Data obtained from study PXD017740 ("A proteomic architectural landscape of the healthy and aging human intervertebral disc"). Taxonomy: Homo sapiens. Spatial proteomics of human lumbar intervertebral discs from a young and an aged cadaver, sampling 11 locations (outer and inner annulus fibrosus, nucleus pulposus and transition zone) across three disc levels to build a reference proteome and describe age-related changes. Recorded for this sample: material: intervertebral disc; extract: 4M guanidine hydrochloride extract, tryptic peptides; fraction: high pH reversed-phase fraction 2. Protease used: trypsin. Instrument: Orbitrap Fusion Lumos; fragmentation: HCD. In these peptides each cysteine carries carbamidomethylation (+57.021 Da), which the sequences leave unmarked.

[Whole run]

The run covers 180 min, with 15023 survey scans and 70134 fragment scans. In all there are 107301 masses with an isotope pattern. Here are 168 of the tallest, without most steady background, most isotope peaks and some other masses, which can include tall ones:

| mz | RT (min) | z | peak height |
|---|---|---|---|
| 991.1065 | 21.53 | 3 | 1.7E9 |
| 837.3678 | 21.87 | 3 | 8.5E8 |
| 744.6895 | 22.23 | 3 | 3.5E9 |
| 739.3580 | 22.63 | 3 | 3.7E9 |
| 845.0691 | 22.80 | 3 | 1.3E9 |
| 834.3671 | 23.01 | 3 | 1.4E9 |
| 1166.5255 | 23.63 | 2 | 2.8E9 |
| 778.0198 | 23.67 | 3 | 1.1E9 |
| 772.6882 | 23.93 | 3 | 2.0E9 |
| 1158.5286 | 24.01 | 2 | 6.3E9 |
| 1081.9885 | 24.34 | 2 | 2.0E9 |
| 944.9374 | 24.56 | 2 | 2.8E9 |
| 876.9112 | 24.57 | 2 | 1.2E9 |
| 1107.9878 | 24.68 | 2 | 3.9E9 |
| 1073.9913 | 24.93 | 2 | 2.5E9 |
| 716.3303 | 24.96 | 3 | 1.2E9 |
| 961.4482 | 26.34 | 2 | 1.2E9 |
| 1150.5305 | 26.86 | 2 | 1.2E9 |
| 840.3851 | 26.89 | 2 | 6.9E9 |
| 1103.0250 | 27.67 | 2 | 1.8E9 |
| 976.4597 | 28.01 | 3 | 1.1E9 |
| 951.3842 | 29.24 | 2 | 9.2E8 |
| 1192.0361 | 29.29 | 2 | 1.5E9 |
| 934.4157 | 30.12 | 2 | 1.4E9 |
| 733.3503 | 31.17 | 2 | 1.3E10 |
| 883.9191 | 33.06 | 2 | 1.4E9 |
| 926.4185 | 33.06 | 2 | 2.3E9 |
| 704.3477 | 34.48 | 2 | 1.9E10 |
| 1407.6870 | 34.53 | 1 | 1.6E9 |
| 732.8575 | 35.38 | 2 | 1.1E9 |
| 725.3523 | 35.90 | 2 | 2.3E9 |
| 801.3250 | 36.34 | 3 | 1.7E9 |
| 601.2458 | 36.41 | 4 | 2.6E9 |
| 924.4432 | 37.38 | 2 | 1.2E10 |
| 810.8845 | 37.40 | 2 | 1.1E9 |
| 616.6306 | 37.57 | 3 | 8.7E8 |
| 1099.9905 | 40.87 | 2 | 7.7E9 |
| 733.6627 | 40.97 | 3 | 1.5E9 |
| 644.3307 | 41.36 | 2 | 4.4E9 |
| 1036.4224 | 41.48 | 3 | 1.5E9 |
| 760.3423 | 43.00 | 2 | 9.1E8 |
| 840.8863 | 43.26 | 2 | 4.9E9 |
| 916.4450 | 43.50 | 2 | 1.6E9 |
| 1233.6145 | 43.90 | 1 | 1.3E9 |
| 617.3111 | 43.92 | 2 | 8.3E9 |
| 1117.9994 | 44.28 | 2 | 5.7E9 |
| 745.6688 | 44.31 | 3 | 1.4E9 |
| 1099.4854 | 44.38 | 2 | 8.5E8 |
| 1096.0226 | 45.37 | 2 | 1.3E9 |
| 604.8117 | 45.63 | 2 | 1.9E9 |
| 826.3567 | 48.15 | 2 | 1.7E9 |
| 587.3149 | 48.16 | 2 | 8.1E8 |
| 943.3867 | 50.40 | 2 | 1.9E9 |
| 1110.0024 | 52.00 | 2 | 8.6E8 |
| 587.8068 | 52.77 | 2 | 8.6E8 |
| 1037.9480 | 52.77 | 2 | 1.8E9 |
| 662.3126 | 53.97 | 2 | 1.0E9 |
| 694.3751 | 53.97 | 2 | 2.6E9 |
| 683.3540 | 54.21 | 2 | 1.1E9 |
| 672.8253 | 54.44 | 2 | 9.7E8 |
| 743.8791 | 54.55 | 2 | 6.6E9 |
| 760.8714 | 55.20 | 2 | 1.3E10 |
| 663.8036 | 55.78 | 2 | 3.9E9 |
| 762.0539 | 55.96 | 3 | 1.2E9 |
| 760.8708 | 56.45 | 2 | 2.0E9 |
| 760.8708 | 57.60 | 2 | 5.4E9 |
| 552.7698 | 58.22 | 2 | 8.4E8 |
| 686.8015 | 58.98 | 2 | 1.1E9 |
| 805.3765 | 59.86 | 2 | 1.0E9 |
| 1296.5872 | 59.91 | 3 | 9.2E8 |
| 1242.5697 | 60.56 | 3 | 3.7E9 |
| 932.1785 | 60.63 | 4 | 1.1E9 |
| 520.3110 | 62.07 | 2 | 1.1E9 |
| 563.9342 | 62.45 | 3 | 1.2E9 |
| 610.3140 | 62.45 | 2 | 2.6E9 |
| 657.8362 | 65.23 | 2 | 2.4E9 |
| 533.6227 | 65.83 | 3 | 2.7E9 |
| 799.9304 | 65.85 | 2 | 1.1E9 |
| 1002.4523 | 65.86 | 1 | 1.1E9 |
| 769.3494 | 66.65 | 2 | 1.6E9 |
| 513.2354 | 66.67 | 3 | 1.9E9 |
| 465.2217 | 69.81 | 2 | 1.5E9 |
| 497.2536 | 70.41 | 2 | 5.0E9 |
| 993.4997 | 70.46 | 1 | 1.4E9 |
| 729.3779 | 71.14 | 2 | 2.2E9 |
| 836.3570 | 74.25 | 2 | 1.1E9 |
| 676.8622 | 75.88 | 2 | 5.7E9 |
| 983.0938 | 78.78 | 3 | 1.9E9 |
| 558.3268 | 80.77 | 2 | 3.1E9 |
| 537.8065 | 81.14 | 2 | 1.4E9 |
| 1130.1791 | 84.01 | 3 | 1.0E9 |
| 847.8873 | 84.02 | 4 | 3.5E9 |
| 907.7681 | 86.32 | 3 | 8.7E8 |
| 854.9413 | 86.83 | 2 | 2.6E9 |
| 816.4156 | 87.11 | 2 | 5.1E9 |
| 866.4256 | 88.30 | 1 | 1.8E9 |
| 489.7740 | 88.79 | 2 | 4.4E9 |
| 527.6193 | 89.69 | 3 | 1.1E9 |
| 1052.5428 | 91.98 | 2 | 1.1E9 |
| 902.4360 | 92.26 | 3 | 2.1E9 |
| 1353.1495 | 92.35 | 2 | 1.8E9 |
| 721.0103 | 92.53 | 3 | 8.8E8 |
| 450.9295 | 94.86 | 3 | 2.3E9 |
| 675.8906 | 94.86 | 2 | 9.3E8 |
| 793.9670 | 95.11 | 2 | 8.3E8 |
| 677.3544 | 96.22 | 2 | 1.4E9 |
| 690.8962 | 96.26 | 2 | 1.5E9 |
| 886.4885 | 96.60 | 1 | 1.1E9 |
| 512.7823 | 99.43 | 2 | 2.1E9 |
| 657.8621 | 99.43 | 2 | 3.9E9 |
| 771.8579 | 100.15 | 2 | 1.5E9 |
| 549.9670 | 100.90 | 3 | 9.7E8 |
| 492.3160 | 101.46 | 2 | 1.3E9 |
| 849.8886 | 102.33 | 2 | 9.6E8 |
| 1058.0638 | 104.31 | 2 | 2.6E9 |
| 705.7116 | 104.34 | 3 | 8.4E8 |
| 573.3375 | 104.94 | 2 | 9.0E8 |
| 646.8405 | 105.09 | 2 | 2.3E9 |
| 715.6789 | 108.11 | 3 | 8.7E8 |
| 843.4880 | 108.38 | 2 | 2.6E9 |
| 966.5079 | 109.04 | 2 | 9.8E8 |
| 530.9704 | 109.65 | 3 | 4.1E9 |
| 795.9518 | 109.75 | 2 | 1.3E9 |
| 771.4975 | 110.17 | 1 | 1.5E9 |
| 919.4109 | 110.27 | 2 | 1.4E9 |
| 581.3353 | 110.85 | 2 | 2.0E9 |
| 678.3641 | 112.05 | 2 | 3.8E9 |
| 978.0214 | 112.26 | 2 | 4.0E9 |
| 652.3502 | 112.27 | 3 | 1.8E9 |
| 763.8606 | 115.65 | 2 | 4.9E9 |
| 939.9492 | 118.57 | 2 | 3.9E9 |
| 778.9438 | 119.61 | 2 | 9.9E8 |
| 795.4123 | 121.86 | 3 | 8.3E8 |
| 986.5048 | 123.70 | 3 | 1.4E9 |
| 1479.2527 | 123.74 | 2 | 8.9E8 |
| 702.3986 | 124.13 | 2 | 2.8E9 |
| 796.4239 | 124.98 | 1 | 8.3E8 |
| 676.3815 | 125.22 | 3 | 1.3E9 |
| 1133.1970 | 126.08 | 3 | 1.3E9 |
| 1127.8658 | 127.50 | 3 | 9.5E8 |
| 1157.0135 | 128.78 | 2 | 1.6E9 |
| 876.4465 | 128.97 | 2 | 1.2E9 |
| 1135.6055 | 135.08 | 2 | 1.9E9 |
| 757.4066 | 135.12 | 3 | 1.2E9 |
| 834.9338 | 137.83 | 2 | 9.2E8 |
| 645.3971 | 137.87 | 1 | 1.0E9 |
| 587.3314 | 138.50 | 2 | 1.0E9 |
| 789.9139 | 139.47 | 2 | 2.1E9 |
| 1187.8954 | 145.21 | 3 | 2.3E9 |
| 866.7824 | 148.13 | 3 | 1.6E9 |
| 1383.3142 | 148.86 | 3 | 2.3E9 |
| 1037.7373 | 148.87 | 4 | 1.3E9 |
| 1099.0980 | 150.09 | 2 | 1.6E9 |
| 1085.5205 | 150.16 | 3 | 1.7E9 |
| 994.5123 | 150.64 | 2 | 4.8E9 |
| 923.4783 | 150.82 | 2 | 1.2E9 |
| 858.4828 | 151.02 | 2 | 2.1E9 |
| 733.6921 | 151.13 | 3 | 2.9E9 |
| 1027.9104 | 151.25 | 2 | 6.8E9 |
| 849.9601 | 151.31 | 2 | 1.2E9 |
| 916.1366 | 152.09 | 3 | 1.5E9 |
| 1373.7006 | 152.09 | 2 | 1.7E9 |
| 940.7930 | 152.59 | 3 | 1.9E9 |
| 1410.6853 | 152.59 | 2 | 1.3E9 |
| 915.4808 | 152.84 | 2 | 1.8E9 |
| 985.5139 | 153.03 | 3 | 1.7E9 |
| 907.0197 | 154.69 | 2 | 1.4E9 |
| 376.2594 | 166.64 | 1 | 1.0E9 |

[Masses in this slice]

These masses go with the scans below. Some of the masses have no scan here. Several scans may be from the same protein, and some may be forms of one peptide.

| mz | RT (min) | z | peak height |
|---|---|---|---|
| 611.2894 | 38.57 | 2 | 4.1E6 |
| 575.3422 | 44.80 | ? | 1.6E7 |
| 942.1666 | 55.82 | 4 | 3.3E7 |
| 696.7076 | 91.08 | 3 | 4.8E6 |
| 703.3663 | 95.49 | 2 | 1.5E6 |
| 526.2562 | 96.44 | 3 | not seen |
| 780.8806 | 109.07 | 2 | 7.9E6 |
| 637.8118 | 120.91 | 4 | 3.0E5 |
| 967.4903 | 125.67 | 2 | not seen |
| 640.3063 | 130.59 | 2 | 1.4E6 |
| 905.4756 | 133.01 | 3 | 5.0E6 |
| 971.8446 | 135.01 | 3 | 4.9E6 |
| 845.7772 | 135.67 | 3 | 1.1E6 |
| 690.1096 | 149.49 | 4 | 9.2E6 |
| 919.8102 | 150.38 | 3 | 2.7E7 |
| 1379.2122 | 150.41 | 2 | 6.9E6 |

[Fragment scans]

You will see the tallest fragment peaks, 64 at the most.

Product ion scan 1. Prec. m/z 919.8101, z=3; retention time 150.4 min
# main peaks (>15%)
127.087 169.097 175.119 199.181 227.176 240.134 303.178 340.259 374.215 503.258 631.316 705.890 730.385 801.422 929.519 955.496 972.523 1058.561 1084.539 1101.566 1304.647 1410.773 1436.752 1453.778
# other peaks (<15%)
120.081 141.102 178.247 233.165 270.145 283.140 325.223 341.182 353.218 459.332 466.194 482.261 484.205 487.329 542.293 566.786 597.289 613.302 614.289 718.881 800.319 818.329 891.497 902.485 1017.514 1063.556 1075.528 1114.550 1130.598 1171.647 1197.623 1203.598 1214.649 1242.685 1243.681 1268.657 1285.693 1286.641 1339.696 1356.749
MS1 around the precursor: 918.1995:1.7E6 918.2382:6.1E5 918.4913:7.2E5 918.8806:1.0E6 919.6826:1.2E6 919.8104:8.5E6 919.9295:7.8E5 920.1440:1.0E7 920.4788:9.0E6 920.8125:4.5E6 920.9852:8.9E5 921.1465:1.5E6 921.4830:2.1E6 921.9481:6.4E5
Peak identities: y7 = 801.42 | y6 = 730.39 | y5 = 631.32 | b2 = 227.18 | y4 = 503.26 | PAA internal = 240.13 | y3 = 374.22 | y9 = 1101.57 | a2 = 199.18 | y9-NH3 = 1084.54 | b3 = 340.26 | y8 = 972.52 | y1 = 175.12 | PA internal = 169.10 | y8-NH3 = 955.50 | y13-NH3 = 1436.75 | y13 = 1453.78 | y2 = 303.18 | b13 = 1304.65 | y10-NH3 = 1197.62 | y11-NH3 = 1268.66 | b13-H2O = 1286.64 | y10 = 1214.65 | PAAIE internal = 482.26 | imm F = 120.08 | y5-NH3 = 614.29 | PAAI internal = 353.22 | y12-NH3 = 1339.70 | PA-CO internal = 141.10 | b12 = 1203.60 | b11-H2O = 1114.55 | ATPA internal = 341.18 | y5-H2O = 613.30 | b4 = 487.33 | y13-NH3^2 = 718.88 | y11 = 1285.69 | ATP internal = 270.15 | a4 = 459.33
Assignment: LLLFSDGNSQGATPAAIEK[Carbamyl]AVQEAQR
Match confidence: 90%
Could also be: none
From: Collagen alpha-1(VI) chain (COL6A1, P12109)

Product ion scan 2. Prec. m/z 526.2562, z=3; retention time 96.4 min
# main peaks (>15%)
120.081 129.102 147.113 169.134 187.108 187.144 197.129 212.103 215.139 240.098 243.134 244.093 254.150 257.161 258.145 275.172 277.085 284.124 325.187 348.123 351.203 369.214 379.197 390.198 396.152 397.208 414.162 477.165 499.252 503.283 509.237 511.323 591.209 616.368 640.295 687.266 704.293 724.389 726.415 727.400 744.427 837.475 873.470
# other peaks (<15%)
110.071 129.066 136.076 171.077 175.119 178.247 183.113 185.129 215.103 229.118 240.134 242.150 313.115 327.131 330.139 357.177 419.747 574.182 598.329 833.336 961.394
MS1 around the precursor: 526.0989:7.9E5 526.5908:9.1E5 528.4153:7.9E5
Peak identities: b5 = 591.21 | b6 = 704.29 | y4 = 503.28 | y3 = 390.20 | y5 = 616.37 | y6-NH3 = 727.40 | y2 = 275.17 | y2-NH3 = 258.15 | y6 = 744.43 | b2 = 277.09 | b3 = 348.12 | LE internal = 243.13 | y2-H2O = 257.16 | b4 = 477.17 | y1 = 147.11 | y1-H2O = 129.10 | LE-CO internal = 215.14 | y6-H2O = 726.42 | EN internal = 244.09 | b6-NH3 = 687.27 | b3-CH4SO = 284.12 | y7 = 873.47 | b6-CH4SO = 640.30 | QL internal = 242.15 | ENL internal = 357.18 | b7 = 833.34 | ID internal = 229.12 | b5-NH3 = 574.18 | b8 = 961.39
Assignment: M[Oxidation]EAENLEQLIDQK
Match confidence: 99%
Could also be: none
From: Laminin subunit gamma-1 (LAMC1, P11047)

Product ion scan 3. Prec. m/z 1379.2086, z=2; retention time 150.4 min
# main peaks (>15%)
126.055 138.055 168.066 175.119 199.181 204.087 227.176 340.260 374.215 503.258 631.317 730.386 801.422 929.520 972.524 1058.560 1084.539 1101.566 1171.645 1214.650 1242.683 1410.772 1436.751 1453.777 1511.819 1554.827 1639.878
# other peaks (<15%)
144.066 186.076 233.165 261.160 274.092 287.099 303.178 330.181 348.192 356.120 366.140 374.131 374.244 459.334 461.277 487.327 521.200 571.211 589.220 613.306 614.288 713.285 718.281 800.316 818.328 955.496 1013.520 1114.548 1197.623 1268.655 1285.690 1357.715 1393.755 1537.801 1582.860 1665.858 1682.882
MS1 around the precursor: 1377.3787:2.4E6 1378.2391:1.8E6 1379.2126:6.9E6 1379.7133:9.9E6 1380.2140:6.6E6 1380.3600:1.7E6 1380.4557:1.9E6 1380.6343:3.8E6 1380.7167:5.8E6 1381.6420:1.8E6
The same neutral mass and time as scan 1, whose y5, y6, y7, y8, y9, y10, y11 and y13 are here too. So it is probably the same peptide, although on its own this scan gives no match.
Peak identities: nothing assigned
Assignment: no reliable match

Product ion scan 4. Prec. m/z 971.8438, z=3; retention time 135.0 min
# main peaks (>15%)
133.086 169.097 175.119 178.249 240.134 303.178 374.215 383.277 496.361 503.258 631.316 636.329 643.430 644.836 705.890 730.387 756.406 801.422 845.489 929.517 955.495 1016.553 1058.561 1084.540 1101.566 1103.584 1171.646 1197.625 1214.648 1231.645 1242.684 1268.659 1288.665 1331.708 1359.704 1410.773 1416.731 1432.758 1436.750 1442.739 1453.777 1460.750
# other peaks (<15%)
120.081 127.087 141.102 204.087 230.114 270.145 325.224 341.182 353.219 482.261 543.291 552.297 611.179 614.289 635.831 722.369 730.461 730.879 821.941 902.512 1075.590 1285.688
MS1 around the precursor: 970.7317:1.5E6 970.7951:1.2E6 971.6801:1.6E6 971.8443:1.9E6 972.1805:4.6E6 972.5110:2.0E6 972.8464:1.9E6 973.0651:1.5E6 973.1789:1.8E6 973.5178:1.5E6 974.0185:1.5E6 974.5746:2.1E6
Relative to scan 1, this peptide measures about 156.10 Da heavier. Recurring here: that scan's y4, y5, y6, y7, y9, y10, y11 and y13. Shifted by that mass: that scan's b2 to 383.28 (b3 here), b3 to 496.36 (b4 here), b4 to 643.43 (b5 here), b12 to 1359.70 (b13 here), b13 to 1460.75 (b14 here).
Peak identities: y7 = 801.42 | y5 = 631.32 | b14 = 1460.75 | y6 = 730.39 | b7 = 845.49 | y13-NH3 = 1436.75 | PAA internal = 240.13 | y4 = 503.26 | y13 = 1453.78 | b5 = 643.43 | b12^2 = 644.84 | y9 = 1101.57 | b9 = 1016.55 | b4 = 496.36 | y3 = 374.22 | a14 = 1432.76 | b13 = 1359.70 | y9-NH3 = 1084.54 | b11 = 1231.65 | y1 = 175.12 | b10 = 1103.58 | y10 = 1214.65 | PA internal = 169.10 | y8-NH3 = 955.50 | y10-NH3 = 1197.63 | b14-H2O = 1442.74 | b12 = 1288.67 | a13 = 1331.71 | b3 = 383.28 | y2 = 303.18 | y11-NH3 = 1268.66 | b12-NH3^2 = 636.33 | b10^2 = 552.30 | PAAI internal = 353.22 | y11 = 1285.69 | b2-NH3^2 = 127.09 | b6 = 730.46 | PAAIE internal = 482.26 | b14^2 = 730.88 | b8 = 902.51 | imm F = 120.08 | b10-H2O^2 = 543.29 | GAT internal = 230.11 | b12-H2O^2 = 635.83 | y5-NH3 = 614.29 | b14-NH3^2 = 722.37 | ATP internal = 270.15 | PA-CO internal = 141.10 | ATPA internal = 341.18 | a10 = 1075.59
Assignment: RLLLFSDGNSQGATPAAIEK[Carbamyl]AVQEAQR
Match confidence: 90%
Could also be: none
From: Collagen alpha-1(VI) chain (COL6A1, P12109)

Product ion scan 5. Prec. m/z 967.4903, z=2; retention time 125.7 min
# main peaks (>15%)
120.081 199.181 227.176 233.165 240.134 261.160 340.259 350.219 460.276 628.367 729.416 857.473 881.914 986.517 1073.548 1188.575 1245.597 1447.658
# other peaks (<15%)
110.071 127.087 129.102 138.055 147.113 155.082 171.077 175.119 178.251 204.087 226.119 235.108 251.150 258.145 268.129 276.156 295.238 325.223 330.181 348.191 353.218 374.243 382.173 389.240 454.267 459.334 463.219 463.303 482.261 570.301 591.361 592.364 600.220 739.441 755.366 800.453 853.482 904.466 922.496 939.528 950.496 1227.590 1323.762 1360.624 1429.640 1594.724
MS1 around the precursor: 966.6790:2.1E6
Peak identities: b2 = 227.18 | y6 = 628.37 | a2 = 199.18 | y11 = 1073.55 | b3 = 340.26 | y10 = 986.52 | y15 = 1447.66 | y13 = 1245.60 | imm F = 120.08 | y7 = 729.42 | LF-CO internal = 233.17 | y4 = 460.28 | PAA internal = 240.13 | y9 = 857.47 | y12 = 1188.58 | LF internal = 261.16 | y14 = 1360.62 | y2 = 276.16 | y3 = 389.24 | PAAIE internal = 482.26 | y8 = 800.45 | y2-H2O = 258.15 | PAAI internal = 353.22 | y16 = 1594.72 | LLF internal = 374.24 | FS internal = 235.11 | y1 = 147.11 | y15-H2O = 1429.64 | LFS-H2O internal = 330.18 | LFS internal = 348.19 | y13-H2O = 1227.59 | y1-H2O = 129.10 | LFSD internal = 463.22
Assignment: LLLFSDGN[Deamidated]SQ[Deamidated]GATPAAIEK
Match confidence: 99%
Could also be: none
From: Collagen alpha-1(VI) chain (COL6A1, P12109)

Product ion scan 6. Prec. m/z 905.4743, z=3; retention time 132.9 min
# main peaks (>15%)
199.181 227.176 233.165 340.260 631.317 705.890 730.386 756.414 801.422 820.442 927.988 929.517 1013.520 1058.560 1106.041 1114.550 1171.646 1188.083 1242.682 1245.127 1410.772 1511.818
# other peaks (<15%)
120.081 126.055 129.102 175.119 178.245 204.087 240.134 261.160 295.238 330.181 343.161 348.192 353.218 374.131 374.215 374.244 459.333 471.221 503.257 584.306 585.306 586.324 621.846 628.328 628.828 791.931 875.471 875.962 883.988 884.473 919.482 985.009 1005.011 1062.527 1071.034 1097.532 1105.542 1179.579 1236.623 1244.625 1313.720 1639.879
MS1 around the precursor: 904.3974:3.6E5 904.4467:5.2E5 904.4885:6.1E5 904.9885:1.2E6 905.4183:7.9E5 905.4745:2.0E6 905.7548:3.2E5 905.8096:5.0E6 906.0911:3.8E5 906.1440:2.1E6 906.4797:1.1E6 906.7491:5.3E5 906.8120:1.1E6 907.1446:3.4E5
Relative to scan 1, the neutral mass is about 43.01 Da lighter. Shared peaks include that scan's b2, b3, y1, y3, y4, y5, y6 and y7. Shifted by that mass: that scan's y8 to 929.52, y9 to 1058.56, y10 to 1171.65, y11 to 1242.68, y13 to 1410.77.
Peak identities: b2 = 227.18 | y13 = 1410.77 | a2 = 199.18 | y13^2 = 705.89 | y7 = 801.42 | y16^2 = 820.44 | y9 = 1058.56 | y22^2 = 1114.55 | b3 = 340.26 | y20^2 = 1013.52 | y8 = 929.52 | y18^2 = 927.99 | y6 = 730.39 | y5 = 631.32 | y23^2 = 1188.08 | y10 = 1171.65 | LF-CO internal = 233.17 | y14^2 = 756.41 | y14 = 1511.82 | y24^2 13C = 1245.13 | y11 = 1242.68 | y22-NH3^2 = 1106.04 | imm F = 120.08 | y21^2 = 1071.03 | y17-NH3^2 = 875.96 | LF internal = 261.16 | y16 = 1639.88 | y23-NH3^2 = 1179.58 | PAA internal = 240.13 | y1 = 175.12 | y3 = 374.22 | y17^2 = 884.47 | y4 = 503.26 | y20-NH3^2 = 1005.01 | y19^2 = 985.01 | y24^2 = 1244.63 | y12 = 1313.72 | y15^2 = 791.93 | y18-NH3^2 = 919.48 | y21-NH3^2 = 1062.53 | LFS internal = 348.19 | y17-H2O^2 = 875.47 | LLF internal = 374.24 | SDGN internal = 374.13 | y11^2 = 621.85 | y22-H2O^2 = 1105.54 | PAAI internal = 353.22 | y10^2 = 586.32 | LFS-H2O internal = 330.18
Assignment: LLLFSDGNSQGATPAAIEKAVQEAQR
Match confidence: 99%
Could also be: none
From: Collagen alpha-1(VI) chain (COL6A1, P12109)

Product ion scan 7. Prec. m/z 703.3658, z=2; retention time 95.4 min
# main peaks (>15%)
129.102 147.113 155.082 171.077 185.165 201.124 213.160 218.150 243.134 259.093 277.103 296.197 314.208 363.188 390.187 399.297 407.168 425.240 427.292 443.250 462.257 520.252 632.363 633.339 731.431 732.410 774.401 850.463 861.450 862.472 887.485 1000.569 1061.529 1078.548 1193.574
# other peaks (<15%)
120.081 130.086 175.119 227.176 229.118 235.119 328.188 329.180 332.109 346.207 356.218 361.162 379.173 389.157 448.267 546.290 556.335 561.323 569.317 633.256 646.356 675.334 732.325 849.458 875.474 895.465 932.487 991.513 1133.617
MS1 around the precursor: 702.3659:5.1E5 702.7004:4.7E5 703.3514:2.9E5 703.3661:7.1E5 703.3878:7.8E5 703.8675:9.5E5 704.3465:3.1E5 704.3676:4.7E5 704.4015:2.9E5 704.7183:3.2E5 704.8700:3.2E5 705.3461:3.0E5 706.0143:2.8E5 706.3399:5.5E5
Peak identities: a2 = 185.17 | y11 = 1193.57 | y6 = 632.36 | y4 = 462.26 | y8 = 862.47 | b2 = 213.16 | y3 = 363.19 | y7 = 731.43 | y10 = 1078.55 | y1 = 147.11 | y1-H2O = 129.10 | y10-NH3 = 1061.53 | y5 = 561.32 | y9 = 991.51 | y1-NH3 = 130.09 | b3 = 328.19 | DSE internal = 332.11
Assignment: VLDSEMVAVVTDK
Match confidence: 99%
Could also be: none
From: Semaphorin-3C (SEMA3C, Q99985)

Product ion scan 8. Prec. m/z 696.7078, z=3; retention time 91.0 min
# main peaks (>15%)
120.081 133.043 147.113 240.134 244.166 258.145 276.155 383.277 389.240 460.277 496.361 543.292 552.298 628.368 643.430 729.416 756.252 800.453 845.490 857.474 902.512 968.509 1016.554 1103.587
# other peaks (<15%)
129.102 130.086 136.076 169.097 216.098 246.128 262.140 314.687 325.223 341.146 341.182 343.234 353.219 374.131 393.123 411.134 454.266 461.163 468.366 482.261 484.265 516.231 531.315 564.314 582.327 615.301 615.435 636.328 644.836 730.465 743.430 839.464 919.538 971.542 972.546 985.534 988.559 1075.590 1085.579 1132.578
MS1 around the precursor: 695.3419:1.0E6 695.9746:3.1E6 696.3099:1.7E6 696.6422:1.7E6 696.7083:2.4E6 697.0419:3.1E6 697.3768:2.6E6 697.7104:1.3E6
Against scan 5, the neutral mass is about 154.14 Da heavier. Shared peaks include scan 5's y1, y2, y3, y4, y6, y7, y8 and y9.
Peak identities: y9 = 857.47 | y6 = 628.37 | b5 = 643.43 | b4 = 496.36 | b9 = 1016.55 | b7 = 845.49 | y7 = 729.42 | b8 = 902.51 | PAA internal = 240.13 | b3 = 383.28 | y8 = 800.45 | b10^2 = 552.30 | imm F = 120.08 | y4 = 460.28 | y3 = 389.24 | y1 = 147.11 | b10-H2O^2 = 543.29 | y10-NH3 = 968.51 | y2 = 276.16 | b10 = 1103.59 | y2-H2O = 258.15 | b6 = 730.47 | a5 = 615.44 | y1-H2O = 129.10 | a4 = 468.37 | y6^2 = 314.69 | b12^2 = 644.84 | PAAIE internal = 482.26 | PAAI internal = 353.22 | b10-H2O = 1085.58 | SQ internal = 216.10 | y10-H2O^2 = 484.27 | a10 = 1075.59 | y9-H2O = 839.46 | b12-NH3^2 = 636.33 | a9 = 988.56 | y1-NH3 = 130.09 | y10 = 985.53 | ATPA internal = 341.18 | SDGN internal = 374.13 | y5 = 531.32 | PA internal = 169.10
Assignment: RLLLFSDGNSQGATPAAIEK
Match confidence: 99%
Could also be: none
From: Collagen alpha-1(VI) chain (COL6A1, P12109)
Further peaks fit a co-eluting peptide: CSYTEDAQCIDGTIEVPK, charge 3, m/z 695.98; its peaks: y2 = 244.17 | y3 = 343.23 | b3 = 411.13 | y7 = 743.43 | b6 = 756.25 | y9 = 971.54

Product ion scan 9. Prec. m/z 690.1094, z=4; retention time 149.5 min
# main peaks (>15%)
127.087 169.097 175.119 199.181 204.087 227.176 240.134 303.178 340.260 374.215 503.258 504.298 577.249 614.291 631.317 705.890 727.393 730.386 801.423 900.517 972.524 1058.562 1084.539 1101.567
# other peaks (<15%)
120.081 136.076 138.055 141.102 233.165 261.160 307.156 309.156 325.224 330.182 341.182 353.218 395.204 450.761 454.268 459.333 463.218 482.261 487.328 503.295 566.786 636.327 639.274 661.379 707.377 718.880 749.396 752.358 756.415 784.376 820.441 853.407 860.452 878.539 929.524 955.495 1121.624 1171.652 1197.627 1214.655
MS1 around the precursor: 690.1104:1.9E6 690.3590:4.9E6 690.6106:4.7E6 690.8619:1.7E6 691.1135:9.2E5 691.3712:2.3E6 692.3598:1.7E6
Peak identities: nothing assigned
Assignment: no peptide assigned

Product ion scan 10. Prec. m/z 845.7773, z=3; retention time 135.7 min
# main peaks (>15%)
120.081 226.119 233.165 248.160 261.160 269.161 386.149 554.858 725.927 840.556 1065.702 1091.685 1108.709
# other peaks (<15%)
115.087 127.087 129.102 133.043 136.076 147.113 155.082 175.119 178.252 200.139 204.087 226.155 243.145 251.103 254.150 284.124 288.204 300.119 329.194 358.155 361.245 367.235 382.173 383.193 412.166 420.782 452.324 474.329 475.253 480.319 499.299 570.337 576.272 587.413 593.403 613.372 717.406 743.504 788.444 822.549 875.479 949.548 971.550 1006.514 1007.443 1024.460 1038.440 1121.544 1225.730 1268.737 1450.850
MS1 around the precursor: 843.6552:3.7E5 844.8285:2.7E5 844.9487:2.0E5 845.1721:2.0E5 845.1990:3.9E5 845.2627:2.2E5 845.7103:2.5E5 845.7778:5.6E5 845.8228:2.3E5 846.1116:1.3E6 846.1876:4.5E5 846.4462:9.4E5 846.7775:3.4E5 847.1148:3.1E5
Peak identities: nothing assigned
Assignment: no reliable match

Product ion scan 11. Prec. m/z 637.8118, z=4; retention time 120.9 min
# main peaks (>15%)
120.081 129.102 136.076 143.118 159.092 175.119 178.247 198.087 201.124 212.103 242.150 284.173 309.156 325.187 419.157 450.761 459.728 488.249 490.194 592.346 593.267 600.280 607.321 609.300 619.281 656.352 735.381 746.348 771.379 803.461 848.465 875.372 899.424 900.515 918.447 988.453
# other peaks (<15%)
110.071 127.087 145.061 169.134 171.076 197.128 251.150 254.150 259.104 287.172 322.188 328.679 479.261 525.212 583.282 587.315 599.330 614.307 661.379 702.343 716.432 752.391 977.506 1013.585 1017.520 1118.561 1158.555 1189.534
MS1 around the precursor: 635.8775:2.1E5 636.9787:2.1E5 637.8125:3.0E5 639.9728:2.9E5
Peak identities: y8 = 918.45 | imm F = 120.08 | y7 = 771.38 | b3-H2O = 198.09 | y6 = 656.35 | imm Y = 136.08 | y8^2 = 459.73 | y2 = 284.17 | y1-H2O = 129.10 | imm H = 110.07 | y5 = 599.33 | y9 = 1017.52 | b11 = 1189.53 | b2 = 145.06 | y6^2 = 328.68 | y10 = 1118.56 | y20-NH3^2 = 1158.56
Assignment: GSAVCVYHLSDIQTVFN[Deamidated]GPFAHK
Match confidence: 90%
Could also be: none
From: Semaphorin-3C (SEMA3C, Q99985)

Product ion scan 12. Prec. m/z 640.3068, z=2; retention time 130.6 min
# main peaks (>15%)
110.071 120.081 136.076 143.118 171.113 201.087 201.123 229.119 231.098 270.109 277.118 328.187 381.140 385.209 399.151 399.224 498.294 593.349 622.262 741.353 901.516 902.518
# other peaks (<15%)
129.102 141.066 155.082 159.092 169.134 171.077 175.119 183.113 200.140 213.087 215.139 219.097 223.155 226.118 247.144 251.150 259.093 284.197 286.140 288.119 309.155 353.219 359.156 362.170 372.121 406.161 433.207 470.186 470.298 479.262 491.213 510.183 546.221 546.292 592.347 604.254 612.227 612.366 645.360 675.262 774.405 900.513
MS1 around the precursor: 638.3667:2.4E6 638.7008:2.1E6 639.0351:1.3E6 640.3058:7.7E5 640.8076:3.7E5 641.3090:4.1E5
Peak identities: y2-H2O = 201.09 | a2 = 143.12 | b2 = 171.11 | b4 = 399.22 | imm F = 120.08 | VLD internal = 328.19 | EGT-H2O internal = 270.11 | b5 = 498.29 | FEE internal = 406.16 | y2 = 219.10 | y4-H2O = 359.16 | a5 = 470.30 | b3 = 284.20 | b7 = 774.41 | EGT internal = 288.12 | b6 = 645.36 | DVF internal = 362.17 | DVFE internal = 491.21
Assignment: AVLDVFEEGTEA
Match confidence: 99%
Could also be: none
From: Alpha-1-antichymotrypsin (SERPINA3, P01011)

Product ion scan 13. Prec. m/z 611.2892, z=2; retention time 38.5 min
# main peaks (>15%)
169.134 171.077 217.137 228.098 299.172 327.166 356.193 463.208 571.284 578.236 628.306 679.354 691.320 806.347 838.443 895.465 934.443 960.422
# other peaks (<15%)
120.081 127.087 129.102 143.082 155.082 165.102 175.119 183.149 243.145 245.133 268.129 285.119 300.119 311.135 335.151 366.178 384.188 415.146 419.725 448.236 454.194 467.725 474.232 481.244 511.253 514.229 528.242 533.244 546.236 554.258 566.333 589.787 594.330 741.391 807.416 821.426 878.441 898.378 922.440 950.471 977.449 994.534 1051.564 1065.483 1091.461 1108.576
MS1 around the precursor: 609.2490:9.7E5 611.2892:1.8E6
Peak identities: nothing assigned
Assignment: none found

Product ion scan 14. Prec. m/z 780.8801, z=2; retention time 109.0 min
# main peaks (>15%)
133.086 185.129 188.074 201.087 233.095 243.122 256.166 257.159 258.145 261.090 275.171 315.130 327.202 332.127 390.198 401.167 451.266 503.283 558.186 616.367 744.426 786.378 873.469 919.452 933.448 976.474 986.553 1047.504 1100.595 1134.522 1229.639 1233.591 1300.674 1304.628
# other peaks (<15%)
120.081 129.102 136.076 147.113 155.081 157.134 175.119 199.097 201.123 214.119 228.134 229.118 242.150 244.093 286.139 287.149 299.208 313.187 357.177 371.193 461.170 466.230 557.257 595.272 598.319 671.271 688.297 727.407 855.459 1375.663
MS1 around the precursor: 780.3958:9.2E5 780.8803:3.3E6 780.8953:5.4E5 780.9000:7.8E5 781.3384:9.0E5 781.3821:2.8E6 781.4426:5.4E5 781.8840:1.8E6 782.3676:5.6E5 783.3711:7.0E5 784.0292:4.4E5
Against scan 2, the neutral mass is about 16.00 Da lighter. Recurring here: that scan's y1, y2, y3, y4, y5, y6 and y7. Shifted by that mass: scan 2's b2 to 261.09, b3 to 332.13, b4 to 461.17, b6 to 688.30.
Peak identities: b2 = 261.09 | y3 = 390.20 | a2 = 233.10 | y7 = 873.47 | y9 = 1100.60 | b3 = 332.13 | y4 = 503.28 | y2 = 275.17 | y2-NH3 = 258.15 | y11 = 1300.67 | y5 = 616.37 | y8 = 986.55 | y6 = 744.43 | y10 = 1229.64 | EA internal = 201.09 | y2-H2O = 257.16 | AEN internal = 315.13 | b5-NH3 = 558.19 | y1 = 147.11 | ID internal = 229.12 | EN internal = 244.09 | LEQ internal = 371.19 | ID-CO internal = 201.12 | ENL internal = 357.18 | y1-H2O = 129.10 | y7-H2O = 855.46 | b4 = 461.17 | b6-NH3 = 671.27 | QL internal = 242.15 | NL internal = 228.13 | b6 = 688.30
Assignment: MEAENLEQLIDQK
Match confidence: 99%
Could also be: none
From: Laminin subunit gamma-1 (LAMC1, P11047)
Further peaks fit a co-eluting peptide: LAAAVSNFGYDLYR, charge 2, m/z 780.40; its peaks: y1 = 175.12 | b2 = 185.13 | b3 = 256.17 | b4 = 327.20 | y3 = 451.27 | y6 = 786.38 | y7 = 933.45 | y9 = 1134.52 | y10 = 1233.59 | y11 = 1304.63 | y12 = 1375.66

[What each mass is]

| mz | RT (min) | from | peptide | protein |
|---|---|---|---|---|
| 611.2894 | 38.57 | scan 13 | unknown | - |
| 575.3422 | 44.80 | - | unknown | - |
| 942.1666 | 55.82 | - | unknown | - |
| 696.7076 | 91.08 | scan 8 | RLLLFSDGNSQGATPAAIEK | COL6A1 |
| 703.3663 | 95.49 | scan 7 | VLDSEMVAVVTDK | SEMA3C |
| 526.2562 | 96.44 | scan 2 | M[Oxidation]EAENLEQLIDQK | LAMC1 |
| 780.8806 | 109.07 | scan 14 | MEAENLEQLIDQK | LAMC1 |
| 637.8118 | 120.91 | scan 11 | GSAVCVYHLSDIQTVFN[Deamidated]GPFAHK | SEMA3C |
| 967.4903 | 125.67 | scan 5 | LLLFSDGN[Deamidated]SQ[Deamidated]GATPAAIEK | COL6A1 |
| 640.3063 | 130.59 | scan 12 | AVLDVFEEGTEA | SERPINA3 |
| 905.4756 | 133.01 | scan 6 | LLLFSDGNSQGATPAAIEKAVQEAQR | COL6A1 |
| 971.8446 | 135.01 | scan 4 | RLLLFSDGNSQGATPAAIEK[Carbamyl]AVQEAQR | COL6A1 |
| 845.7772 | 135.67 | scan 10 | unknown | - |
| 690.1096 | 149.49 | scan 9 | unknown | - |
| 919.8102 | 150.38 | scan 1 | LLLFSDGNSQGATPAAIEK[Carbamyl]AVQEAQR | COL6A1 |
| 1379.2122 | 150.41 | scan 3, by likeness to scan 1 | LLLFSDGNSQGATPAAIEK[Carbamyl]AVQEAQR | COL6A1 |

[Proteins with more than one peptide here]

- Scans 1, 4, 5, 6 and 8: 4 peptides of Collagen alpha-1(VI) chain (COL6A1, P12109). These scans cover residues 938-964 of its 1028 residues.
- Scans 7 and 11: 2 peptides of Semaphorin-3C (SEMA3C, Q99985). These scans cover residues 334-356 and 661-673 of its 751 residues.